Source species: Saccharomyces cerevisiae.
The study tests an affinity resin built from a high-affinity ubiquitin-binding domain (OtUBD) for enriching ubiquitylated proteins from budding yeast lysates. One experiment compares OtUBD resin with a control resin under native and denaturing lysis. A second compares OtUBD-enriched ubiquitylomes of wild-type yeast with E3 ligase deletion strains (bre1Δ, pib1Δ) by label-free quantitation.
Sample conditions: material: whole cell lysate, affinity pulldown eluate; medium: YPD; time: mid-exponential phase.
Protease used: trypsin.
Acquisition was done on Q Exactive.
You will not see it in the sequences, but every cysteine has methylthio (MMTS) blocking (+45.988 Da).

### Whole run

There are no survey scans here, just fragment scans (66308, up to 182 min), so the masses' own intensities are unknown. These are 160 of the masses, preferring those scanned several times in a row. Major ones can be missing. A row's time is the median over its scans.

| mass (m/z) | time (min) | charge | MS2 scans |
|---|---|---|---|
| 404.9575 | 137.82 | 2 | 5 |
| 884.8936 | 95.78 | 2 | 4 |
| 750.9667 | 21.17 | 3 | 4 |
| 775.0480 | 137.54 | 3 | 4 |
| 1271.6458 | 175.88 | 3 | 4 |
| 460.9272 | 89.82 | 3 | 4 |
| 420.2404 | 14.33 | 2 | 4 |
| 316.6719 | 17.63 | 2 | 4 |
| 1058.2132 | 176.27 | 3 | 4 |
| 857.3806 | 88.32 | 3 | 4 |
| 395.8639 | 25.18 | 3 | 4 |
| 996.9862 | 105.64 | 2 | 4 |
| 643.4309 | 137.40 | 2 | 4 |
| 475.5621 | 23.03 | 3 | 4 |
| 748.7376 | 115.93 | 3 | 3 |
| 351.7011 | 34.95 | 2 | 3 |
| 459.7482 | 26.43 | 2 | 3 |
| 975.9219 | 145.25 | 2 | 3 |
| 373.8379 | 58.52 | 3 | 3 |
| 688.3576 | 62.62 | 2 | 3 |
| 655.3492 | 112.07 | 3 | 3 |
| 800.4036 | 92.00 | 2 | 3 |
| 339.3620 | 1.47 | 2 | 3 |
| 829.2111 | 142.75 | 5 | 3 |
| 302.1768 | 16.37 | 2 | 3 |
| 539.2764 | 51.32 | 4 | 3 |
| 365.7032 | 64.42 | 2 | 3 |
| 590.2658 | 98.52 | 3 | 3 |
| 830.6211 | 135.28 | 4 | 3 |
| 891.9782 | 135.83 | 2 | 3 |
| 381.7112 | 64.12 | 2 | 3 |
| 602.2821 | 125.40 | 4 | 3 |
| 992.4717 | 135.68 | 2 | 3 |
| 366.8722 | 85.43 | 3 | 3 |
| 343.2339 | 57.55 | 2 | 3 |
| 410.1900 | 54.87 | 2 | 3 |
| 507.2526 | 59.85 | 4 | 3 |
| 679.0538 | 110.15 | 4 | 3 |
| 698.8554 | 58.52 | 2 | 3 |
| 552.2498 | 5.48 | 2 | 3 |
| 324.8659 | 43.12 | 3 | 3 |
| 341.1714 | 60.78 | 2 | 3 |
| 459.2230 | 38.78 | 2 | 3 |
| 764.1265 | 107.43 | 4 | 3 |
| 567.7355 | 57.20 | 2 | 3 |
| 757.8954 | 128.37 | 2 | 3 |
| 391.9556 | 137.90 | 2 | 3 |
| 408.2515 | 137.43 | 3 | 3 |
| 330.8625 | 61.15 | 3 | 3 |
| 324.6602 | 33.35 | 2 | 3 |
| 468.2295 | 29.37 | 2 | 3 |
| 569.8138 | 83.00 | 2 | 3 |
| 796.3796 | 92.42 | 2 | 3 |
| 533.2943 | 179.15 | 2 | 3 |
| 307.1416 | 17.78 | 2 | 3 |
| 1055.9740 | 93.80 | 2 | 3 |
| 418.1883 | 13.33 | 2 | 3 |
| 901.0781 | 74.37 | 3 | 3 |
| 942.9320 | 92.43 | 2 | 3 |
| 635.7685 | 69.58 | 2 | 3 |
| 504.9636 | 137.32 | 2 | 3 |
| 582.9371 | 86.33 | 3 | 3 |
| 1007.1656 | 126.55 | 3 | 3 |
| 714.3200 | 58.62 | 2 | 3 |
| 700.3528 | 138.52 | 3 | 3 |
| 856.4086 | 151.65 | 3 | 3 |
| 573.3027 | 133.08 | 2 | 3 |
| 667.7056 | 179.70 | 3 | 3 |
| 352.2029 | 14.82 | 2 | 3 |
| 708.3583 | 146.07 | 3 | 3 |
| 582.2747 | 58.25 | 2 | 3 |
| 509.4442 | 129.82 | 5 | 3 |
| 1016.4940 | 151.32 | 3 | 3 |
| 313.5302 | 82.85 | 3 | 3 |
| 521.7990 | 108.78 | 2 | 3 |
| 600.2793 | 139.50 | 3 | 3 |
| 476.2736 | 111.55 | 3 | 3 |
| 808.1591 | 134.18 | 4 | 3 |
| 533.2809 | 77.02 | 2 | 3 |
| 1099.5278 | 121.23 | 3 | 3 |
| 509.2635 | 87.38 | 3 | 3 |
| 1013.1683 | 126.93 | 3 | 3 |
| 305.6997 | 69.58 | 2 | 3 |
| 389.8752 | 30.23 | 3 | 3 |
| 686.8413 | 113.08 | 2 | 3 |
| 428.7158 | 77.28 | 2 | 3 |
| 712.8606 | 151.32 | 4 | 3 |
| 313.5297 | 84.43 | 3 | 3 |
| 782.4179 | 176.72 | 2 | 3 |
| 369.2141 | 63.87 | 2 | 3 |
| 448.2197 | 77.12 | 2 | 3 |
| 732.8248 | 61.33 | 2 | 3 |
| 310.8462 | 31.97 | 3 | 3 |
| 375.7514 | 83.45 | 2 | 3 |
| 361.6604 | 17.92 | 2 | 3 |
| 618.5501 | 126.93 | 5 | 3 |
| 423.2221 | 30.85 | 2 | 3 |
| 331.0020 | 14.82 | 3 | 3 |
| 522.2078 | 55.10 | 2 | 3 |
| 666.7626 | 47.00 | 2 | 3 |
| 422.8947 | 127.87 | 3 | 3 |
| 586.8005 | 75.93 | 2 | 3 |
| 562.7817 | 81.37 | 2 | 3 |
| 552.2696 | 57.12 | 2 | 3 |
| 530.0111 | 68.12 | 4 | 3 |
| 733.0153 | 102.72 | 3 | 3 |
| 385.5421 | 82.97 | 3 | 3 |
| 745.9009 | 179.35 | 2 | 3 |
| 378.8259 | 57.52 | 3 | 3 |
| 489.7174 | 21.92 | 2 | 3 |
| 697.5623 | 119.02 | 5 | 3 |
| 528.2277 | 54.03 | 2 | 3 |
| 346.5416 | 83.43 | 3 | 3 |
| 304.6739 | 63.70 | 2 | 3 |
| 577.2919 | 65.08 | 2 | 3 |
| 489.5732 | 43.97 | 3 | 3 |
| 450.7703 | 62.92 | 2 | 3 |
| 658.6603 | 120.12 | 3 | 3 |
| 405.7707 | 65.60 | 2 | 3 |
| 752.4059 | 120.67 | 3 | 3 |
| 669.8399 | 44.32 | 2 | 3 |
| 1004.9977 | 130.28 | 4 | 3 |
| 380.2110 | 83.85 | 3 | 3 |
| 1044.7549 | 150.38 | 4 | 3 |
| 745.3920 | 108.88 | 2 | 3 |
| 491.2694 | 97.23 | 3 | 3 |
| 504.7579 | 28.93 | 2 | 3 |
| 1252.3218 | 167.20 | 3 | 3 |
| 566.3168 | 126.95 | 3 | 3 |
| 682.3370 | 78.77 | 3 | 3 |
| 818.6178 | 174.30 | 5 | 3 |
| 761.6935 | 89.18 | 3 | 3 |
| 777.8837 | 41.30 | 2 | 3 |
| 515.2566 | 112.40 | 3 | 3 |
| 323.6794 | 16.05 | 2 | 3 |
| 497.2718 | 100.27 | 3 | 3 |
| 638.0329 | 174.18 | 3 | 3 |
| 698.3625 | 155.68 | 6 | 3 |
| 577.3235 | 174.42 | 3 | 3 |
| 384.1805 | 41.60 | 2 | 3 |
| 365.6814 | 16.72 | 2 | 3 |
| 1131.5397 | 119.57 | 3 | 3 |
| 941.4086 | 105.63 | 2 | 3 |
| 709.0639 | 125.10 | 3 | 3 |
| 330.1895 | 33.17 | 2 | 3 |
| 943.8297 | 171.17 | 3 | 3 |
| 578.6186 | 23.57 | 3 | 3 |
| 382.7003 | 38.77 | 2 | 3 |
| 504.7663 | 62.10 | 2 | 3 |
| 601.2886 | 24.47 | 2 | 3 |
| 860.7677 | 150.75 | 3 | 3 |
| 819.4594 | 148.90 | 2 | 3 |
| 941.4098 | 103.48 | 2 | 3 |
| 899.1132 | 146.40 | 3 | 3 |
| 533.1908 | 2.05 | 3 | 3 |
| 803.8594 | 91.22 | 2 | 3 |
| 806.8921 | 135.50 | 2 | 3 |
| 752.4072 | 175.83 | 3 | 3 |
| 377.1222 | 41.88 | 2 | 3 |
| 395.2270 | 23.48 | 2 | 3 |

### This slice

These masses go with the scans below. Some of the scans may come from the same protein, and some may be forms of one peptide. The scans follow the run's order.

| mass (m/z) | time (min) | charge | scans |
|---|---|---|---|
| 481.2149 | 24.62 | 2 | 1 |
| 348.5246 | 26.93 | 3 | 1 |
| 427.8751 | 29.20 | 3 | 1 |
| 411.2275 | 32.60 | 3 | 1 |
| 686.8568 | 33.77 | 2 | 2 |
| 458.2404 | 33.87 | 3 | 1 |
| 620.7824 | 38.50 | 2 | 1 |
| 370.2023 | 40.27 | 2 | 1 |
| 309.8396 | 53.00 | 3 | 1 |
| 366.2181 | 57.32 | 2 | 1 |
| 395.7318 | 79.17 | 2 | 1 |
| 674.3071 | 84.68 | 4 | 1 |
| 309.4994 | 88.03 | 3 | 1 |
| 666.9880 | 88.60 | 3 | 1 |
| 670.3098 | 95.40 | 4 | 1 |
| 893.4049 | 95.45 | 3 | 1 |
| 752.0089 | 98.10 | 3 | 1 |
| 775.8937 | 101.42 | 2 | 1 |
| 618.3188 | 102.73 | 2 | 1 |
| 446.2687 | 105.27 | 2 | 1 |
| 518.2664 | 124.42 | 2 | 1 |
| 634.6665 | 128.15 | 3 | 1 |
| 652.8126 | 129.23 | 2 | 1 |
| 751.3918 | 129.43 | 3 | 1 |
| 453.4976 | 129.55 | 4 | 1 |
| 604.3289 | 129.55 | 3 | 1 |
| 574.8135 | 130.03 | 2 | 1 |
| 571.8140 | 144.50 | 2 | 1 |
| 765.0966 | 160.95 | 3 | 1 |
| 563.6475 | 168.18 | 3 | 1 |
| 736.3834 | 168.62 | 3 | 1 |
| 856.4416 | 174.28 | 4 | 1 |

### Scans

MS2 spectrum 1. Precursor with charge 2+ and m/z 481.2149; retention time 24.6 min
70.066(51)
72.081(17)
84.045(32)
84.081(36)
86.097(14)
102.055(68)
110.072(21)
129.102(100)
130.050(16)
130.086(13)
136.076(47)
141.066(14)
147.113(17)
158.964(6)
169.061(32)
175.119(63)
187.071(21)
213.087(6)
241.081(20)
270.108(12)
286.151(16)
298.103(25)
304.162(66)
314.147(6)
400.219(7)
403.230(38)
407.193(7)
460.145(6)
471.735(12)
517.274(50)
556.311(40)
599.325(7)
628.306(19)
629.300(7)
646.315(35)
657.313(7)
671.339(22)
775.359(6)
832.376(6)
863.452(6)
Possible sequences:
1. EGEENVER (confidence 99%)
Source protein: Atypical kinase COQ8, mitochondrial (COQ8, P27697)
Annotation:
- immonium V, 72.081
- immonium E-18, 84.045
- a1, 102.055
- b2-18, 169.061
- y1, 175.119
- b2, 187.071
- y2-18, 286.151
- b3-18, 298.103
- y2, 304.162
- y3, 403.230
- y4, 517.274
- y5-18, 628.306
- y5, 646.315
- y6, 775.359
- y7, 832.376

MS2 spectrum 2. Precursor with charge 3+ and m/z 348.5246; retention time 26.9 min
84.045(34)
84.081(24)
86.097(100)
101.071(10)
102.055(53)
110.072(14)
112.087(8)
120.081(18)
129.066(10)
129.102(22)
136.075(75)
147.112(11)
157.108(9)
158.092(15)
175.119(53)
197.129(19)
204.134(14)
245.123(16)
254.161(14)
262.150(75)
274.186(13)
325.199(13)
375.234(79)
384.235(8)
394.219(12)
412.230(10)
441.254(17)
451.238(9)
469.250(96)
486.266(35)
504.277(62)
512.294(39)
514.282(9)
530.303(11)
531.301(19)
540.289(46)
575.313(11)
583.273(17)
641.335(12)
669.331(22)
Possible sequences:
1. RPASGAEISR (confidence 99%)
Source protein: Fimbrin (SAC6, P32599)
Annotation:
- immonium E-18, 84.045
- immonium L/I, 86.097
- int. GA-28, 101.071
- immonium E, 102.055
- immonium R-17, 112.087
- int. GA, 129.066
- y1-18, 157.108
- y1-17, 158.092
- y1, 175.119
- y2-17, 245.123
- b2, 254.161
- y2, 262.150
- b3, 325.199
- y3, 375.234
- a4, 384.235
- b4-18, 394.219
- b4, 412.230
- a5, 441.254
- b5-18, 451.238
- b5, 469.250
- y4-18, 486.266
- y4, 504.277
- a6, 512.294
- b6, 540.289
- y5, 575.313
- a7, 641.335
- b7, 669.331

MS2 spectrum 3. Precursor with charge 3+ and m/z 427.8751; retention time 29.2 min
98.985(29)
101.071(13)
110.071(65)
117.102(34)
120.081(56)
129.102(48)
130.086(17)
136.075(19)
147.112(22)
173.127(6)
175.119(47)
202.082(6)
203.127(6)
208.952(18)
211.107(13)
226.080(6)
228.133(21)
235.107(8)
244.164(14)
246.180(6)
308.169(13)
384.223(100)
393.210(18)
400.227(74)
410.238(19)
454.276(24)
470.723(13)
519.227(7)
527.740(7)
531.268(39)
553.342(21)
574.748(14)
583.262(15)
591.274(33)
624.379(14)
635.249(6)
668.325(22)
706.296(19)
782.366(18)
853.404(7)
Possible sequences:
1. VQNSANHMPQR (confidence 99%)
Source protein: Atypical kinase COQ8, mitochondrial (COQ8, P27697)
Annotation:
- immonium Q, 101.071
- immonium H, 110.071
- y1, 175.119
- b2-17, 211.107
- b2, 228.133
- y3, 400.227
- y8^2, 470.723
- y9-17^2, 519.227
- y9^2, 527.740
- y4, 531.268
- y10-17^2, 583.262
- y5, 668.325
- y6, 782.366
- y7, 853.404

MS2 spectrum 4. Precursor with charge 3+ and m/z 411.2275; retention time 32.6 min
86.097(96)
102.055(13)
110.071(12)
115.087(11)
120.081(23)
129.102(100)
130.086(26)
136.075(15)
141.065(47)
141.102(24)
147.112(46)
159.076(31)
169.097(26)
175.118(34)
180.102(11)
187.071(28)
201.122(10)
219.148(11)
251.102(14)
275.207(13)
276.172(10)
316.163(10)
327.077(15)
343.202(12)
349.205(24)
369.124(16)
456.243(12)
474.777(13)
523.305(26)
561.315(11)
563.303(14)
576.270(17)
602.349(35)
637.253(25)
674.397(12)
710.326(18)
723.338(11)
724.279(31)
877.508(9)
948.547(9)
Possible sequences:
1. ADPAFKPTEKK (confidence 99%)
Source protein: Large ribosomal subunit protein uL18 (RPL5, P26321)
Annotation:
- immonium E, 102.055
- immonium F, 120.081
- y1-18, 129.102
- y1-17, 130.086
- y1, 147.112
- a2, 159.076
- b2, 187.071
- y2, 275.207
- int. PAF, 316.163
- y9^3, 349.205
- int. KPTE, 456.243
- y8^2, 474.777
- y9^2, 523.305
- y5, 602.349
- y7, 877.508
- y8, 948.547

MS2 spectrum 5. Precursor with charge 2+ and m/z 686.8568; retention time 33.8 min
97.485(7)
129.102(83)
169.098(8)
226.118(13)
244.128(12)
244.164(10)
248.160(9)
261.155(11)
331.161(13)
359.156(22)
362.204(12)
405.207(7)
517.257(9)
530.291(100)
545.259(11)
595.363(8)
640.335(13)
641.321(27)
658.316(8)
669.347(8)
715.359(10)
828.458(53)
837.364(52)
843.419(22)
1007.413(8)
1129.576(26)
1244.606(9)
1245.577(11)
Possible sequences:
1. KDDSVAVQPANTK (confidence 99%)
Source protein: Protein PBP4 (PBP4, Q07362)
Annotation:
- y1-18, 129.102
- int. PA, 169.098
- b2-18, 226.118
- b2, 244.128
- y2, 248.160
- a3, 331.161
- b3, 359.156
- y3, 362.204
- a5, 517.257
- y5, 530.291
- b5, 545.259
- y6-18, 640.335
- y6-17, 641.321
- b7, 715.359
- y8, 828.458
- b8, 843.419
- y11, 1129.576
- y12, 1244.606

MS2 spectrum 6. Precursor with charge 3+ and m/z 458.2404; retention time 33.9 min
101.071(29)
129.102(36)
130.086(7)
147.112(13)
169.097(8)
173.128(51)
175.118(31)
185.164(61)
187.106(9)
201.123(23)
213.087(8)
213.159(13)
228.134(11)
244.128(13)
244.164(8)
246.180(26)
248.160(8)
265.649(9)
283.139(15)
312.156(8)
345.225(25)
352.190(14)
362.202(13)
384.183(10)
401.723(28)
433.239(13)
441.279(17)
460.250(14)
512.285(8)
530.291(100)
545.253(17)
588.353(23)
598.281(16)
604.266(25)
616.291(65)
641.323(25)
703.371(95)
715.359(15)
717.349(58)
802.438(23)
Same neutral mass as scan 5, at another charge and at about the same time. Recurring here: scan 5's b2, b5, b7, y2, y3 and y5.
Possible sequences:
1. KDDSVAVQPANTK (confidence 99%)
Source protein: Protein PBP4 (PBP4, Q07362)
Annotation:
- immonium Q, 101.071
- y1-18, 129.102
- y1-17, 130.086
- y1, 147.112
- b2, 244.128
- y2, 248.160
- y5^2, 265.649
- int. PAN, 283.139
- y3, 362.202
- int. PANT, 384.183
- y4, 433.239
- y5-18, 512.285
- y5, 530.291
- b5, 545.253
- b6-18, 598.281
- b6, 616.291
- y6-17, 641.323
- b7, 715.359
Likely also present: IVDKDGIR (2+, m/z 458.27): y1 175.118, b2 213.159, y3 345.225, y4 460.250, y6 703.371, y7 802.438

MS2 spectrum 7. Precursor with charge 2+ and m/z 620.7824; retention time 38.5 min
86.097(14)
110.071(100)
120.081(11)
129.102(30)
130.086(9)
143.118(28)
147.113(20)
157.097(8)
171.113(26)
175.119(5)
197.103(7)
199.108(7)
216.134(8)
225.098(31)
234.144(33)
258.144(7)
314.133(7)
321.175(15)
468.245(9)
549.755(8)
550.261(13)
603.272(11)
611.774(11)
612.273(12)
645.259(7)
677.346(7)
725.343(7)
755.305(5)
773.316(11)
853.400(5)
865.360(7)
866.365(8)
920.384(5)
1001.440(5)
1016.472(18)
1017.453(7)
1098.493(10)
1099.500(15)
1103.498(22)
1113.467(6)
Possible sequences:
1. HSYQEQFSSK (confidence 99%)
Source protein: Protein SBE22 (SBE22, P38814)
Annotation:
- immonium H, 110.071
- immonium F, 120.081
- y1-18, 129.102
- y1-17, 130.086
- y1, 147.113
- a2, 197.103
- y2-18, 216.134
- b2, 225.098
- y2, 234.144
- b5-18^2, 314.133
- y3, 321.175
- y4, 468.245
- prec-18^2, 611.774
- prec-17^2, 612.273
- b5, 645.259
- y6, 725.343
- b6-18, 755.305
- b6, 773.316
- y7, 853.400
- b7, 920.384
- y8, 1016.472
- y9, 1103.498

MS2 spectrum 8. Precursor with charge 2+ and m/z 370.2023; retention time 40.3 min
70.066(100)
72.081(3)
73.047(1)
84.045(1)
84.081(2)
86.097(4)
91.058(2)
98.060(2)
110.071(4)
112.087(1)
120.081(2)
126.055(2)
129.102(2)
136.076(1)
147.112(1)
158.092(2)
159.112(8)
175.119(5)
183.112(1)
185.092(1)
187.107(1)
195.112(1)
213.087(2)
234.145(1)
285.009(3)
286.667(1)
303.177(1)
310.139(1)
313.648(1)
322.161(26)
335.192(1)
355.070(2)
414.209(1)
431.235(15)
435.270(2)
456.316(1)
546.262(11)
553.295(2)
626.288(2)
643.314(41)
Possible sequences:
1. SVFATSK (confidence 90%)
Source protein: Nucleoporin NUP145 (NUP145, P49687)
Annotation:
- immonium V, 72.081
- immonium K-17, 84.081
- immonium F, 120.081
- y1-18, 129.102
- y1, 147.112
- a2, 159.112
- b2, 187.107
- y2, 234.145
- y3, 335.192
- y5, 553.295

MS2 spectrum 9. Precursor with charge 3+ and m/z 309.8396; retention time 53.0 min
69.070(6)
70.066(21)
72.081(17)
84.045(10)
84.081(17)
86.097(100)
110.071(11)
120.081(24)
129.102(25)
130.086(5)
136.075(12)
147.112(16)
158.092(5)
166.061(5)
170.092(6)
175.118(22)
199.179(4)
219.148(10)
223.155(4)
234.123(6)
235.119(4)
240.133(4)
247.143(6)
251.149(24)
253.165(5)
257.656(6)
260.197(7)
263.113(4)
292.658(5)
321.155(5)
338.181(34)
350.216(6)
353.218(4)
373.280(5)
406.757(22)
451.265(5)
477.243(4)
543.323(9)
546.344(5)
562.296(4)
Possible sequences:
1. LHPELYR (confidence 99%)
Source protein: Fimbrin (SAC6, P32599)
Annotation:
- immonium P, 70.066
- immonium E-18, 84.045
- immonium L/I, 86.097
- immonium H, 110.071
- immonium Y, 136.075
- y1-17, 158.092
- y1, 175.118
- a2, 223.155
- int. HP, 235.119
- b2, 251.149
- y2-17, 321.155
- y2, 338.181
- y3, 451.265
- b4, 477.243
- y4-18, 562.296

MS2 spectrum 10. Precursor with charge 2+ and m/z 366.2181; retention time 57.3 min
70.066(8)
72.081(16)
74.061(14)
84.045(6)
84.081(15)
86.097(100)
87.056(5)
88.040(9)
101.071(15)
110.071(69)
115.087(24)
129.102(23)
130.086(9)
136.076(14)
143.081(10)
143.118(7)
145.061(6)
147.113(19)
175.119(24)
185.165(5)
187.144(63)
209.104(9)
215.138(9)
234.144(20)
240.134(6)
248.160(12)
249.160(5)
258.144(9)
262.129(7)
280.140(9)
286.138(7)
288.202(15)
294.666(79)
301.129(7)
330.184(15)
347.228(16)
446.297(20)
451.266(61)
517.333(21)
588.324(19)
Possible sequences:
1. DGLVLSK (confidence 98%)
Source protein: Fimbrin (SAC6, P32599)
Annotation:
- immonium V, 72.081
- immonium K-17, 84.081
- immonium L/I, 86.097
- a1, 88.040
- y1-18, 129.102
- y1-17, 130.086
- a2, 145.061
- y1, 147.113
- y4-17^2, 215.138
- y2, 234.144
- a3, 258.144
- b3, 286.138
- y3, 347.228
- y4, 446.297

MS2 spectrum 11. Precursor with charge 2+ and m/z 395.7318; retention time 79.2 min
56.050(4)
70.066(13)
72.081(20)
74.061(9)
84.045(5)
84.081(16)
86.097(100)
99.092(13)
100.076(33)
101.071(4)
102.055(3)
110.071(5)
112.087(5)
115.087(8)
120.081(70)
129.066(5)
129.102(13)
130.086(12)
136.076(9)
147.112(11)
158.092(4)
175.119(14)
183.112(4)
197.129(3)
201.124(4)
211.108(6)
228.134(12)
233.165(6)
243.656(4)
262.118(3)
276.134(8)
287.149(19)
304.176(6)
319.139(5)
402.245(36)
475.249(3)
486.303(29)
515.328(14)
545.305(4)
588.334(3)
Possible sequences:
1. AGFIGGIR (confidence 98%)
Source protein: Ubiquitin-like-specific protease 1 (ULP1, Q02724)
Annotation:
- immonium L/I, 86.097
- a2, 101.071
- immonium R-17, 112.087
- immonium F, 120.081
- b2, 129.066
- y1-17, 158.092
- y1, 175.119
- int. IGG, 228.134
- b3, 276.134
- y4, 402.245
- y5, 515.328

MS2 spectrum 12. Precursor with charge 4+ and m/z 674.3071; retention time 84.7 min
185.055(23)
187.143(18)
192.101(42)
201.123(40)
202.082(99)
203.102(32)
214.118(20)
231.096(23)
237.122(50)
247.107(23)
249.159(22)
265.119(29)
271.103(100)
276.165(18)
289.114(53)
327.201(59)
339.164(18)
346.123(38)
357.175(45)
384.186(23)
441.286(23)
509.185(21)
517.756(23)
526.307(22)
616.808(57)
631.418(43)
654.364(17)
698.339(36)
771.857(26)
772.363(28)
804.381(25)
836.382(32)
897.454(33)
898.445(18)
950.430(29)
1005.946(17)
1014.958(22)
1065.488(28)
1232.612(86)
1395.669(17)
Possible sequences:
1. SNSIYTEDIEM[+15.9949]YPTHNEQHLTR (confidence 99%)
Source protein: Probable transporter AQR1 (AQR1, P53943)
Annotation:
- b2-17, 185.055
- int. SI, 201.123
- b2, 202.082
- int. TE-28, 203.102
- int. TE, 231.096
- int. YT-28, 237.122
- int. YT-18, 247.107
- int. YT, 265.119
- b3-18, 271.103
- y2, 276.165
- b3, 289.114
- int. TED, 346.123
- b4-18, 384.186
- int. YTED, 509.185
- y8^2, 517.756
- y4, 526.307
- y10^2, 616.808
- y5, 654.364
- y11^2, 698.339
- y12^2, 771.857
- y12^2 iso1, 772.363
- y13-64^2, 804.381
- y13^2, 836.382
- y7, 897.454
- y15^2, 950.430
- y16-18^2, 1005.946
- y16^2, 1014.958
- y17^2, 1065.488
- y10, 1232.612
- y11, 1395.669

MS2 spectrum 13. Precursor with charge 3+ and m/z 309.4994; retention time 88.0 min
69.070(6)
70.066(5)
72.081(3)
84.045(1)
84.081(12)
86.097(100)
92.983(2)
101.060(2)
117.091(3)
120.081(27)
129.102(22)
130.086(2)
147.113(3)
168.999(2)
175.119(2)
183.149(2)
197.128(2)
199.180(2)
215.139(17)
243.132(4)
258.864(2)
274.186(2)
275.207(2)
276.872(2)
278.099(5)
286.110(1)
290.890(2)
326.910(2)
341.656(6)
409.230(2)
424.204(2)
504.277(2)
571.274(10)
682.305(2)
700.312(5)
Possible sequences:
1. ILEFCKK (confidence 99%)
Source protein: Replication factor A protein 2 (RFA2, P26754)
Annotation:
- immonium E-18, 84.045
- immonium K-17, 84.081
- immonium L/I, 86.097
- immonium F, 120.081
- y1-18, 129.102
- y1-17, 130.086
- y1, 147.113
- a2, 199.180
- int. LE-28, 215.139
- int. LE, 243.132
- y2, 275.207
- int. CK, 278.099
- y5-18^2, 341.656
- y3, 424.204
- y4, 571.274
- y5-18, 682.305
- y5, 700.312

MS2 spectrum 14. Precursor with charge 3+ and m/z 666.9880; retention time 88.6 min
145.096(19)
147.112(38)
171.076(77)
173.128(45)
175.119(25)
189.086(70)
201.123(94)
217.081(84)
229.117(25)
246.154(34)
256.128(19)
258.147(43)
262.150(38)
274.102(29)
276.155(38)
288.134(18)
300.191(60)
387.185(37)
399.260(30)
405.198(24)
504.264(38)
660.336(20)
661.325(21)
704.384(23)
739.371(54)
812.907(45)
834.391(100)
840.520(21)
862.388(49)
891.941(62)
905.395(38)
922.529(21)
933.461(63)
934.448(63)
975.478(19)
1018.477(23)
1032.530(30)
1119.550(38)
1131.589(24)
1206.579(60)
Possible sequences:
1. TDGTFGTLSGKDDSIVEEK (confidence 99%)
Source protein: Nucleoporin NUP145 (NUP145, P49687)
Annotation:
- y1, 147.112
- int. LS-28, 173.128
- a2, 189.086
- int. LS, 201.123
- b2, 217.081
- int. VE, 229.117
- y2-18, 258.147
- b3, 274.102
- y2, 276.155
- int. SIV, 300.191
- y3-18, 387.185
- y3, 405.198
- y4, 504.264
- y12^2, 660.336
- y6, 704.384
- y14^2, 739.371
- y15^2, 812.907
- y17^2, 891.941
- y8, 934.448
- y10, 1119.550
- y11, 1206.579

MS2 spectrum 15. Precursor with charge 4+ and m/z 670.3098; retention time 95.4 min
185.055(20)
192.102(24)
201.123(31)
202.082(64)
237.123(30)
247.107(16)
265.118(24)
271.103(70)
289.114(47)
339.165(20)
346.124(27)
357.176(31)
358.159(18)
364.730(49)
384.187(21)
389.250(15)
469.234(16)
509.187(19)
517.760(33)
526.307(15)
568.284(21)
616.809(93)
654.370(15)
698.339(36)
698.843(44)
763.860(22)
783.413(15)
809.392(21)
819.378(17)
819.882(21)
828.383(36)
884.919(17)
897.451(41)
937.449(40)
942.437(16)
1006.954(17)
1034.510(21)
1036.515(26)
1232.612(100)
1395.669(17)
Against scan 12, this peptide measures about 15.99 Da lighter. Recurring here: scan 12's y4, y5, y7, y8^2, y10, y10^2, y11 and y11^2. Moved by the same mass, divided by the ion's charge: scan 12's y12^2 to 763.860, y13^2 to 828.383, y15^2 to 942.437, y16^2 to 1006.954.
Possible sequences:
1. SNSIYTEDIEMYPTHNEQHLTR (confidence 99%)
Source protein: Probable transporter AQR1 (AQR1, P53943)
Annotation:
- b2-17, 185.055
- int. SI, 201.123
- b2, 202.082
- int. YT-28, 237.123
- int. YT-18, 247.107
- int. YT, 265.118
- b3-18, 271.103
- b3, 289.114
- int. TED, 346.124
- int. EDI, 358.159
- b4-18, 384.187
- y3, 389.250
- int. YTED, 509.187
- y8^2, 517.760
- y4, 526.307
- y9^2, 568.284
- y10^2, 616.809
- y5, 654.370
- y11^2, 698.339
- y11^2 iso1, 698.843
- y12^2, 763.860
- y6, 783.413
- y13-18^2, 819.378
- y13-18^2 iso1, 819.882
- y13^2, 828.383
- y14^2, 884.919
- y7, 897.451
- y15^2, 942.437
- y16^2, 1006.954
- y8, 1034.510
- y10, 1232.612
- y11, 1395.669

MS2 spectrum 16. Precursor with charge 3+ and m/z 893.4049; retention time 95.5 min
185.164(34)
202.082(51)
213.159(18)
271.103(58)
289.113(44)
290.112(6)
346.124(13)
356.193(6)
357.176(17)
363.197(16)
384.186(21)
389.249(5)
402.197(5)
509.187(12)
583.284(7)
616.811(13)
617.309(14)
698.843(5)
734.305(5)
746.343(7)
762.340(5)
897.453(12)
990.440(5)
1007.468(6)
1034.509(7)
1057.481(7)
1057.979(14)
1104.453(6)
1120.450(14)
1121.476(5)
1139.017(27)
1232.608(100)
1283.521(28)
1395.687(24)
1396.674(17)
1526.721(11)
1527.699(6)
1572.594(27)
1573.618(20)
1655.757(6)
The same neutral mass as scan 15, at another charge and at about the same time. Shared peaks include scan 15's b2, b3, y3, y7, y8, y10, y10^2 and y11.
Possible sequences:
1. SNSIYTEDIEMYPTHNEQHLTR (confidence 90%)
Source protein: Probable transporter AQR1 (AQR1, P53943)
Annotation:
- b2, 202.082
- b3-18, 271.103
- b3, 289.113
- int. TED, 346.124
- b4-18, 384.186
- y3, 389.249
- b4, 402.197
- int. YTED, 509.187
- y10^2, 616.811
- y10^2 iso1, 617.309
- y7, 897.453
- y8, 1034.509
- y17^2, 1057.481
- y17^2 iso1, 1057.979
- y18^2, 1139.017
- y10, 1232.608
- y11, 1395.687
- y12, 1526.721
- y13, 1655.757

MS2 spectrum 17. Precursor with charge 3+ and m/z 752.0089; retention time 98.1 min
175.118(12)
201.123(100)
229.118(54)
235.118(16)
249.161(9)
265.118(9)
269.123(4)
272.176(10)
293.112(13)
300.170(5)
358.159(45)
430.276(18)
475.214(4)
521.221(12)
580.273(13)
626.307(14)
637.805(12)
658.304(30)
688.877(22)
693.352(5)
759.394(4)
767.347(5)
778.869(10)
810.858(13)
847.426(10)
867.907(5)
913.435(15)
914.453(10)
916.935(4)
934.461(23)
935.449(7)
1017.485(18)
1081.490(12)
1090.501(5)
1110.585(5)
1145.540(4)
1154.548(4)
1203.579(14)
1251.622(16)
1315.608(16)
Possible sequences:
1. DLEYISSMPHM[+15.9949]SGTSGDAAIR (confidence 99%)
Source protein: Uncharacterized protein TRE1 (TRE1, Q08919)
Annotation:
- y1, 175.118
- a2, 201.123
- b2, 229.118
- int. PH, 235.118
- int. EY-28, 265.118
- int. EY, 293.112
- b3, 358.159
- y4, 430.276
- b4, 521.221
- y13-64^2, 626.307
- y13^2, 658.304
- y15^2, 767.347
- y16^2, 810.858
- y9, 847.426
- y10, 934.461
- y11, 1081.490
- y12-64, 1154.548
- y13, 1315.608

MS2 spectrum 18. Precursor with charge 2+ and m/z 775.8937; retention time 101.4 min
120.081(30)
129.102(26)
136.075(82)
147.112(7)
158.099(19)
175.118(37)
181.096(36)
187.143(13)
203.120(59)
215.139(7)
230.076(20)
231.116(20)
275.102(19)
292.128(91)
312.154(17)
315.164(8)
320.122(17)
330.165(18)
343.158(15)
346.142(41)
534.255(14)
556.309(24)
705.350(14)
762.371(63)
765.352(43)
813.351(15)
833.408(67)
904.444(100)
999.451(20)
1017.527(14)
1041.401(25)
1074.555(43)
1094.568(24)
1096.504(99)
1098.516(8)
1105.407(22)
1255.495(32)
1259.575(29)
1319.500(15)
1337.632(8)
Possible sequences:
1. LTDFGLAAGTVSNER (confidence 99%)
Source protein: Serine/threonine-protein kinase DBF20 (DBF20, P32328)
Annotation:
- immonium F, 120.081
- y1, 175.118
- a2, 187.143
- b2, 215.139
- b3-18, 312.154
- int. DFG, 320.122
- b3, 330.165
- b5, 534.255
- y6, 705.350
- y7, 762.371
- y8, 833.408
- y9, 904.444
- y10, 1017.527
- y11, 1074.555

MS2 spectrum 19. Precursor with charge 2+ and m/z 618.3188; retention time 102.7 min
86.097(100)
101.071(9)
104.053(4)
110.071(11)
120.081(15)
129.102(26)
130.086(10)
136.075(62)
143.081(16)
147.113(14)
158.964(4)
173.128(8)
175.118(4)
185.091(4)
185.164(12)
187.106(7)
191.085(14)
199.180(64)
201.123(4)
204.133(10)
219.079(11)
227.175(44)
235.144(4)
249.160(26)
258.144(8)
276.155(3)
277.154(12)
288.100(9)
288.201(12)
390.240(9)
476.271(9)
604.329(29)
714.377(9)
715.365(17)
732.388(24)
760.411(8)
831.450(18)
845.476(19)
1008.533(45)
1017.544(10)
Possible sequences:
1. SMSVASLDQLGK (confidence 90%)
Source protein: Protein SBE22 (SBE22, P38814)
Annotation:
- immonium L/I, 86.097
- immonium Q, 101.071
- immonium M, 104.053
- y1-18, 129.102
- y1-17, 130.086
- y1, 147.113
- y2-17, 187.106
- a2, 191.085
- y2, 204.133
- b2, 219.079
- int. SVA, 258.144
- b3-18, 288.100
- y7, 760.411
- y8, 831.450
- y10, 1017.544
Likely also present: LIYLQGASLEK (2+, m/z 617.86): b2 227.175, y2 276.155, y4 476.271, y6 604.329, y7 732.388, y9 1008.533

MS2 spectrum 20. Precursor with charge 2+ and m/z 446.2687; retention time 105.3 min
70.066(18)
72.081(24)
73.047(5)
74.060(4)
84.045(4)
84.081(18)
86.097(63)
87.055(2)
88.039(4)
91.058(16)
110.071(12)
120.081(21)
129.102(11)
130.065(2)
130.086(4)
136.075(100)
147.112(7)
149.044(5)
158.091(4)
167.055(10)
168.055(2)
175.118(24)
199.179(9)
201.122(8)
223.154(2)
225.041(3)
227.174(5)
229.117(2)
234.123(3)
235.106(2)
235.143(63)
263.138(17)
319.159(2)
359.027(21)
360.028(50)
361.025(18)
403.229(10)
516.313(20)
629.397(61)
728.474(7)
Possible sequences:
1. YVLLLDR (confidence 99%)
Source protein: Protein SBE22 (SBE22, P38814)
Annotation:
- immonium V, 72.081
- immonium L/I, 86.097
- immonium D, 88.039
- immonium Y, 136.075
- y1-17, 158.091
- y1, 175.118
- int. LL-28, 199.179
- int. LD-28, 201.122
- int. LL, 227.174
- int. LD, 229.117
- a2, 235.143
- b2, 263.138
- y3, 403.229
- y4, 516.313
- y5, 629.397

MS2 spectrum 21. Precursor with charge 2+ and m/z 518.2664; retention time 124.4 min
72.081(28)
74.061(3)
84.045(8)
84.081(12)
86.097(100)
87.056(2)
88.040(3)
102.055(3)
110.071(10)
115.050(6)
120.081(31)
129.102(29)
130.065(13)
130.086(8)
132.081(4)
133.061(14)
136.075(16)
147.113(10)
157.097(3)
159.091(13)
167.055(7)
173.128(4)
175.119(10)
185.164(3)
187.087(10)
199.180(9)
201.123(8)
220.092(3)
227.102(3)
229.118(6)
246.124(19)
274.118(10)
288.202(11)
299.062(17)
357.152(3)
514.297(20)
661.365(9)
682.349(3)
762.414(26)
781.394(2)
Possible sequences:
1. SWTFPEIR (confidence 99%)
Source protein: Uncharacterized protein TRE1 (TRE1, Q08919)
Annotation:
- immonium T, 74.061
- immonium E-18, 84.045
- immonium L/I, 86.097
- immonium E, 102.055
- immonium F, 120.081
- immonium W, 159.091
- y1, 175.119
- int. PE, 227.102
- a2, 246.124
- b2, 274.118
- y2, 288.202
- b3-18, 357.152
- y4, 514.297
- y5, 661.365
- y6, 762.414

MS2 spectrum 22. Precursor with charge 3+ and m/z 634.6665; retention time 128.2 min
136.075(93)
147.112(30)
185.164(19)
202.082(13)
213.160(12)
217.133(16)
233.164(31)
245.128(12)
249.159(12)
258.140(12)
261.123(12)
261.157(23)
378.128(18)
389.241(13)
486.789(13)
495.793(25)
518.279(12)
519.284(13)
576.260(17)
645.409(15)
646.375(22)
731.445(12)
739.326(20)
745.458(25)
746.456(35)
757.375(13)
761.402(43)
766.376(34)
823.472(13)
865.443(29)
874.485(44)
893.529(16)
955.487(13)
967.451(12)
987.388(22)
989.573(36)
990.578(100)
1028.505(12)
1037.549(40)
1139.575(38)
Possible sequences:
1. KFLFDDVYLDKEIEK (confidence 99%)
Source protein: Nucleoporin NUP145 (NUP145, P49687)
Annotation:
- immonium Y, 136.075
- y1, 147.112
- int. FL-28, 233.164
- int. FL, 261.157
- int. FDD, 378.128
- y3, 389.241
- y4, 518.279
- y5, 646.375
- b12^2, 757.375
- y6, 761.402
- b6, 766.376
- b7, 865.443
- y7, 874.485
- b8, 1028.505
- y8, 1037.549

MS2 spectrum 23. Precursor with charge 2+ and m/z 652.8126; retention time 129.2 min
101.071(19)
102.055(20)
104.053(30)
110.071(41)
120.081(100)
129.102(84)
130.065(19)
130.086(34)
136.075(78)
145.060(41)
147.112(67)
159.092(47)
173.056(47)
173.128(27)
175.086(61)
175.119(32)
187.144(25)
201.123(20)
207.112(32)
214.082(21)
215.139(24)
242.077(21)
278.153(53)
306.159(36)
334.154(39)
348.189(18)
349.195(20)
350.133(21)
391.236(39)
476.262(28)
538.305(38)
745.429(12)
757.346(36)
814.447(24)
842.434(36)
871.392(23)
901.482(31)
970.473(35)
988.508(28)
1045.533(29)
Possible sequences:
1. DGSGSSYLFLMK (confidence 99%)
Source protein: Arrestin-related trafficking adapter 5 (ART5, P53244)
Annotation:
- immonium M, 104.053
- immonium F, 120.081
- y1-18, 129.102
- y1-17, 130.086
- immonium Y, 136.075
- a2, 145.060
- y1, 147.112
- b2, 173.056
- b3-18, 242.077
- y2, 278.153
- y3, 391.236
- y4, 538.305
- y6, 814.447
- y7, 901.482
- y8, 988.508
- y9, 1045.533

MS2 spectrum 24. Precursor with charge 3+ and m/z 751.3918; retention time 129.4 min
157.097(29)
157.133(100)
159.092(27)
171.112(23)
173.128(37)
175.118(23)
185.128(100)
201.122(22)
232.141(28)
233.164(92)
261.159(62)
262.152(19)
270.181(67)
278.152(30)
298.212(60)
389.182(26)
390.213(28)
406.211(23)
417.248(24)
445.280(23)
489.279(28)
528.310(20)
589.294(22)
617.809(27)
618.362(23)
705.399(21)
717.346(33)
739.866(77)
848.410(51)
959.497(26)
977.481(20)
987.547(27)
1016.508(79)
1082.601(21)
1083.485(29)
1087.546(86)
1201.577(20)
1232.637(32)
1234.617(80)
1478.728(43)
Possible sequences:
1. AIIFISEPYQDNKDVIQMK (confidence 90%)
Source protein: Uncharacterized protein TRE1 (TRE1, Q08919)
Annotation:
- a2, 157.133
- b2, 185.128
- y2, 278.152
- b3, 298.212
- y3-17, 389.182
- y3, 406.211
- b4, 445.280
- y5, 618.362
- y12^2, 739.866
- y10-17, 1201.577
- y12, 1478.728

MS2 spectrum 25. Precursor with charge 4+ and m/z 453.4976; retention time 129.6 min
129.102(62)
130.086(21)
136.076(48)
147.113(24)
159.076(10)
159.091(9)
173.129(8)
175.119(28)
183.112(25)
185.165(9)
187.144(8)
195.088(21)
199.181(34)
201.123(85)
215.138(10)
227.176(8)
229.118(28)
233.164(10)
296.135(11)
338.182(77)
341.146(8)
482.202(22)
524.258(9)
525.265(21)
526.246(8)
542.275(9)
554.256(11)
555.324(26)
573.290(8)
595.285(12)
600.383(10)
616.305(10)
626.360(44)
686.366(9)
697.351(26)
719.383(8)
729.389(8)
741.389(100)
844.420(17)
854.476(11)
Possible sequences:
1. DLKPENFLIDATGHIK (confidence 99%)
Source protein: Serine/threonine-protein kinase DBF20 (DBF20, P32328)
Annotation:
- y1-18, 129.102
- y1-17, 130.086
- y1, 147.113
- int. TG, 159.076
- int. GH, 195.088
- int. LI-28, 199.181
- a2, 201.123
- int. LI, 227.176
- b2, 229.118
- int. TGH, 296.135
- int. PEN, 341.146
- y5, 555.324
- y6, 626.360
- b6, 697.351
- y7, 741.389
- b7, 844.420
- y8, 854.476

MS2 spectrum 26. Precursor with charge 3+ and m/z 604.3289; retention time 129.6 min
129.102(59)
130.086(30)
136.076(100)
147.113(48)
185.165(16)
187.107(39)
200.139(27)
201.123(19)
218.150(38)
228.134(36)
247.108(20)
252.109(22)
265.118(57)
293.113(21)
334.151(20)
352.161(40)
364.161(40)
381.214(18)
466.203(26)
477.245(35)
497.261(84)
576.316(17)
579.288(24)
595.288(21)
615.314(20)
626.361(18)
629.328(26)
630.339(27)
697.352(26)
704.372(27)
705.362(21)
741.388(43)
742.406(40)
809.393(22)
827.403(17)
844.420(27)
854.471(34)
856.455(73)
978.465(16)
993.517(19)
The same neutral mass as scan 25, at another charge and at about the same time. Recurring here: scan 25's b6, b7, y1, y6, y7 and y8.
Possible sequences:
1. DLKPENFLIDATGHIK (confidence 90%)
Source protein: Serine/threonine-protein kinase DBF20 (DBF20, P32328)
Annotation:
- y1-18, 129.102
- y1-17, 130.086
- y1, 147.113
- a2, 201.123
- y6, 626.361
- b6, 697.352
- y7, 741.388
- b7, 844.420
- y8, 854.471

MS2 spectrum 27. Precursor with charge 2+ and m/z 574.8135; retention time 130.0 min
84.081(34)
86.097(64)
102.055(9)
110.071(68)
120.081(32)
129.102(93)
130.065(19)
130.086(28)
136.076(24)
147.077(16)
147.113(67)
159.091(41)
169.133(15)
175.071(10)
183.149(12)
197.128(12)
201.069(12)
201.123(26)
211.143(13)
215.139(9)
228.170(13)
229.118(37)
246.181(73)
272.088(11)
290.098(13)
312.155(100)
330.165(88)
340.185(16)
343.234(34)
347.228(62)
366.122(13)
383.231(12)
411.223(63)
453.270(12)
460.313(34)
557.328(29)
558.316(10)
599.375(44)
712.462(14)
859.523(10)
Possible sequences:
1. SSDFLPIELK (confidence 99%)
Source protein: Protein SBE22 (SBE22, P38814)
Annotation:
- immonium K-17, 84.081
- immonium L/I, 86.097
- immonium E, 102.055
- immonium F, 120.081
- y1-18, 129.102
- y1-17, 130.086
- a2, 147.077
- y1, 147.113
- b2, 175.071
- b3-18, 272.088
- b3, 290.098
- int. PIE, 340.185
- int. LPIE, 453.270
- y5, 599.375
- y6, 712.462
- y7, 859.523

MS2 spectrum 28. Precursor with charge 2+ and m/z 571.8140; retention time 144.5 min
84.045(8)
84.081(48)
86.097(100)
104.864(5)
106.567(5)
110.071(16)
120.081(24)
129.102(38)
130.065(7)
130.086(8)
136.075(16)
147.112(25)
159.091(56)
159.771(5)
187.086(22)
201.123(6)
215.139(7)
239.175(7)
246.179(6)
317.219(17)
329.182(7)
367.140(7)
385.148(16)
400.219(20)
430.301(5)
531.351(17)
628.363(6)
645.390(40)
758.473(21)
Possible sequences:
1. [-17.0265]-QSWLNTLAVK (confidence 99%)
Source protein: Probable transporter AQR1 (AQR1, P53943)
Annotation:
- a1, 84.045
- immonium K-17, 84.081
- immonium L/I, 86.097
- y1-18, 129.102
- y1-17, 130.086
- y1, 147.112
- immonium W, 159.091
- int. TL, 215.139
- y2, 246.179
- y3, 317.219
- int. LNT, 329.182
- b3-18, 367.140
- b3, 385.148
- int. NTLA, 400.219
- y4, 430.301
- y5, 531.351
- y6-17, 628.363
- y6, 645.390
- y7, 758.473

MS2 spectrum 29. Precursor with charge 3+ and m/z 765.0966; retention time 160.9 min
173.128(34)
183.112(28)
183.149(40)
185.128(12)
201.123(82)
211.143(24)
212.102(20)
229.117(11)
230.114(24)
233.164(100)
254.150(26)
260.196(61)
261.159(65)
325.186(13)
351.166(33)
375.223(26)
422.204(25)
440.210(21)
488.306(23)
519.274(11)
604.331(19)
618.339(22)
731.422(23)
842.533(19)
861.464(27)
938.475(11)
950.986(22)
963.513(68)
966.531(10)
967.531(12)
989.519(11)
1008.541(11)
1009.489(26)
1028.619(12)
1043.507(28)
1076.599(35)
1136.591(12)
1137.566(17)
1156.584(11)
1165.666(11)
Possible sequences:
1. IFTPINLNQSHWALGIIDLK (confidence 90%)
Source protein: Ubiquitin-like-specific protease 1 (ULP1, Q02724)
Annotation:
- a2, 233.164
- y2, 260.196
- b2, 261.159
- int. PIN, 325.186
- y3, 375.223
- y4, 488.306
- y11-17^2, 618.339
- y8, 842.533
- y15^2, 861.464
- y17^2, 966.531
- b18-18^2, 1008.541
- y9, 1028.619
- y10, 1165.666

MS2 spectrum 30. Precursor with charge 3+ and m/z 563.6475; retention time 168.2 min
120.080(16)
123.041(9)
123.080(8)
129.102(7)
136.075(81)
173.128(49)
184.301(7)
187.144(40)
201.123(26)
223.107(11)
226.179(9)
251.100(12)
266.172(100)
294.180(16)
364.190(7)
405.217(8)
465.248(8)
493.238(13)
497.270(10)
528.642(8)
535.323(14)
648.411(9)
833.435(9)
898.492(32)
Possible sequences:
1. SLAGYSVISYLLQFK (confidence 90%)
Source protein: Phosphatidylinositol 4-kinase STT4 (STT4, P37297)
Annotation:
- immonium F, 120.080
- y1-18, 129.102
- immonium Y, 136.075
- a2, 173.128
- b2, 201.123
- int. YS-28, 223.107
- int. YS, 251.100
- y2, 294.180
- y3-17, 405.217
- y4, 535.323
- y5, 648.411
- y7, 898.492

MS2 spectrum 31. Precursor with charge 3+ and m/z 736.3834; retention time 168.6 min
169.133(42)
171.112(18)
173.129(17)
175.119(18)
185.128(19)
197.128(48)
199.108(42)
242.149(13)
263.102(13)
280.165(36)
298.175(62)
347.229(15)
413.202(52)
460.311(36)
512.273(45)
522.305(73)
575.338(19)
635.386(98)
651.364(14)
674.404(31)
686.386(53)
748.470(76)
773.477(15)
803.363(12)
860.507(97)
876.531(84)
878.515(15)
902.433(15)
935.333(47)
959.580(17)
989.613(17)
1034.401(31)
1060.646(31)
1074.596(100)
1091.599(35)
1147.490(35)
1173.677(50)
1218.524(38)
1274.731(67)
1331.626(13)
Possible sequences:
1. VGDDCRQDVLALQLISLFR (confidence 99%)
Source protein: Phosphatidylinositol 4-kinase STT4 (STT4, P37297)
Annotation:
- y1, 175.119
- y4, 522.305
- y5, 635.386
- y6, 748.470
- y7, 876.531
- b8, 935.333
- y8, 989.613
- b9, 1034.401
- y9, 1060.646
- b10, 1147.490
- b11, 1218.524

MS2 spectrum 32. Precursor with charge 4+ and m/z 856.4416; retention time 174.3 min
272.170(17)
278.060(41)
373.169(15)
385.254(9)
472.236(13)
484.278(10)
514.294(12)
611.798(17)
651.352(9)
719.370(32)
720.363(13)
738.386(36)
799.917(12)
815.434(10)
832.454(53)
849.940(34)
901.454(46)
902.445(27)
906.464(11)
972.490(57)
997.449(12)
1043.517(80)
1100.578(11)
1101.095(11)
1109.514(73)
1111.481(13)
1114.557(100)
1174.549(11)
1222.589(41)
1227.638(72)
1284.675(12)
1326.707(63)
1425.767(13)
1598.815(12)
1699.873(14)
Possible sequences:
1. FTNKDIICQIISSTITGDVVLAAAYSHELPR via the M+1 peak (confidence 99%)
Source protein: Large ribosomal subunit protein uL18 (RPL5, P26321)
Annotation:
- y2, 272.170
- int. CQ, 278.060
- int. TGDV, 373.169
- y3, 385.254
- y4, 514.294
- b10^2, 611.798
- y5, 651.352
- b6, 719.370
- y6, 738.386
- b7-17, 815.434
- b7, 832.454
- y16^2, 849.940
- y7, 901.454
- y8, 972.490
- y9, 1043.517
- y21^2, 1100.578
- b9, 1109.514
- y10, 1114.557
- b10, 1222.589
- y11, 1227.638
- y12, 1326.707
- y13, 1425.767

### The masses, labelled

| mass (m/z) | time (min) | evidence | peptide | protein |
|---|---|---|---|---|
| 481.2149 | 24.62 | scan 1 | EGEENVER | COQ8 |
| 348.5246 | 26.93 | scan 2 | RPASGAEISR | SAC6 |
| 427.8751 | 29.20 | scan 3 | VQNSANHMPQR | COQ8 |
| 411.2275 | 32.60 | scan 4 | ADPAFKPTEKK | RPL5 |
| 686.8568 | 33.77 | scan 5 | KDDSVAVQPANTK | PBP4 |
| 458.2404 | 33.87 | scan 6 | KDDSVAVQPANTK | PBP4 |
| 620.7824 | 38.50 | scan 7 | HSYQEQFSSK | SBE22 |
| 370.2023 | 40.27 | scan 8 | SVFATSK | NUP145 |
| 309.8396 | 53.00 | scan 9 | LHPELYR | SAC6 |
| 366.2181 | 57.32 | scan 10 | DGLVLSK | SAC6 |
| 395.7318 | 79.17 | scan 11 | AGFIGGIR | ULP1 |
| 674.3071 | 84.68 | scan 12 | SNSIYTEDIEM[+15.9949]YPTHNEQHLTR | AQR1 |
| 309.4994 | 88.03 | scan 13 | ILEFCKK | RFA2 |
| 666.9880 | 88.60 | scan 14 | TDGTFGTLSGKDDSIVEEK | NUP145 |
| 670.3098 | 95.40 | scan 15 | SNSIYTEDIEMYPTHNEQHLTR | AQR1 |
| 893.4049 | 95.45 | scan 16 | SNSIYTEDIEMYPTHNEQHLTR | AQR1 |
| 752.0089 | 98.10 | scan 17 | DLEYISSMPHM[+15.9949]SGTSGDAAIR | TRE1 |
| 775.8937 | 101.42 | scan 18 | LTDFGLAAGTVSNER | DBF20 |
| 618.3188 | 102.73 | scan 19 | SMSVASLDQLGK | SBE22 |
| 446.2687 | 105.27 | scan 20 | YVLLLDR | SBE22 |
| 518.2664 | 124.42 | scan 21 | SWTFPEIR | TRE1 |
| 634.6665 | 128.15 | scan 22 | KFLFDDVYLDKEIEK | NUP145 |
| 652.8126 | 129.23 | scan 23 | DGSGSSYLFLMK | ART5 |
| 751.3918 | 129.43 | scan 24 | AIIFISEPYQDNKDVIQMK | TRE1 |
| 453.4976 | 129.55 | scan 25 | DLKPENFLIDATGHIK | DBF20 |
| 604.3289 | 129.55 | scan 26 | DLKPENFLIDATGHIK | DBF20 |
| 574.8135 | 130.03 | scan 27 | SSDFLPIELK | SBE22 |
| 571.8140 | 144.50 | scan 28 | [-17.0265]-QSWLNTLAVK | AQR1 |
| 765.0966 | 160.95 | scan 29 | IFTPINLNQSHWALGIIDLK | ULP1 |
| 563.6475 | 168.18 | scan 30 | SLAGYSVISYLLQFK | STT4 |
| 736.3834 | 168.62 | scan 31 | VGDDCRQDVLALQLISLFR | STT4 |
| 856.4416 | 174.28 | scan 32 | FTNKDIICQIISSTITGDVVLAAAYSHELPR via the M+1 peak | RPL5 |

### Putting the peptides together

- Scans 1 and 3: 2 peptides of Atypical kinase COQ8, mitochondrial (COQ8, P27697). These scans cover residues 48-55 and 158-168 of its 501 residues.
- Scans 2, 9 and 10: 3 peptides of Fimbrin (SAC6, P32599). These scans cover residues 178-184, 267-273 and 463-472 of its 642 residues.
- Scans 4 and 32: 2 peptides of Large ribosomal subunit protein uL18 (RPL5, P26321). These scans cover residues 55-85 and 249-259 of its 297 residues.
- Scans 7, 19, 20 and 27: 4 peptides of Protein SBE22 (SBE22, P38814). These scans cover residues 216-225, 459-468, 515-526 and 544-550 of its 852 residues.
- Scans 8, 14 and 22: 3 peptides of Nucleoporin NUP145 (NUP145, P49687). These scans cover residues 654-672, 711-717 and 788-802 of its 1317 residues.
- Scans 11 and 29: 2 peptides of Ubiquitin-like-specific protease 1 (ULP1, Q02724). These scans cover residues 87-94 and 504-523 of its 621 residues.
- Scans 12, 15, 16 and 28: 2 peptides of Probable transporter AQR1 (AQR1, P53943). These scans cover residues 4-25 and 563-572 of its 586 residues.
- Scans 17, 21 and 24: 3 peptides of Uncharacterized protein TRE1 (TRE1, Q08919). These scans cover residues 164-184, 298-316 and 733-740 of its 783 residues.
- Scans 18, 25 and 26: 2 peptides of Serine/threonine-protein kinase DBF20 (DBF20, P32328). These scans cover residues 292-322 of its 564 residues.
- Scans 30 and 31: 2 peptides of Phosphatidylinositol 4-kinase STT4 (STT4, P37297). These scans cover residues 1648-1666 and 1739-1753 of its 1900 residues.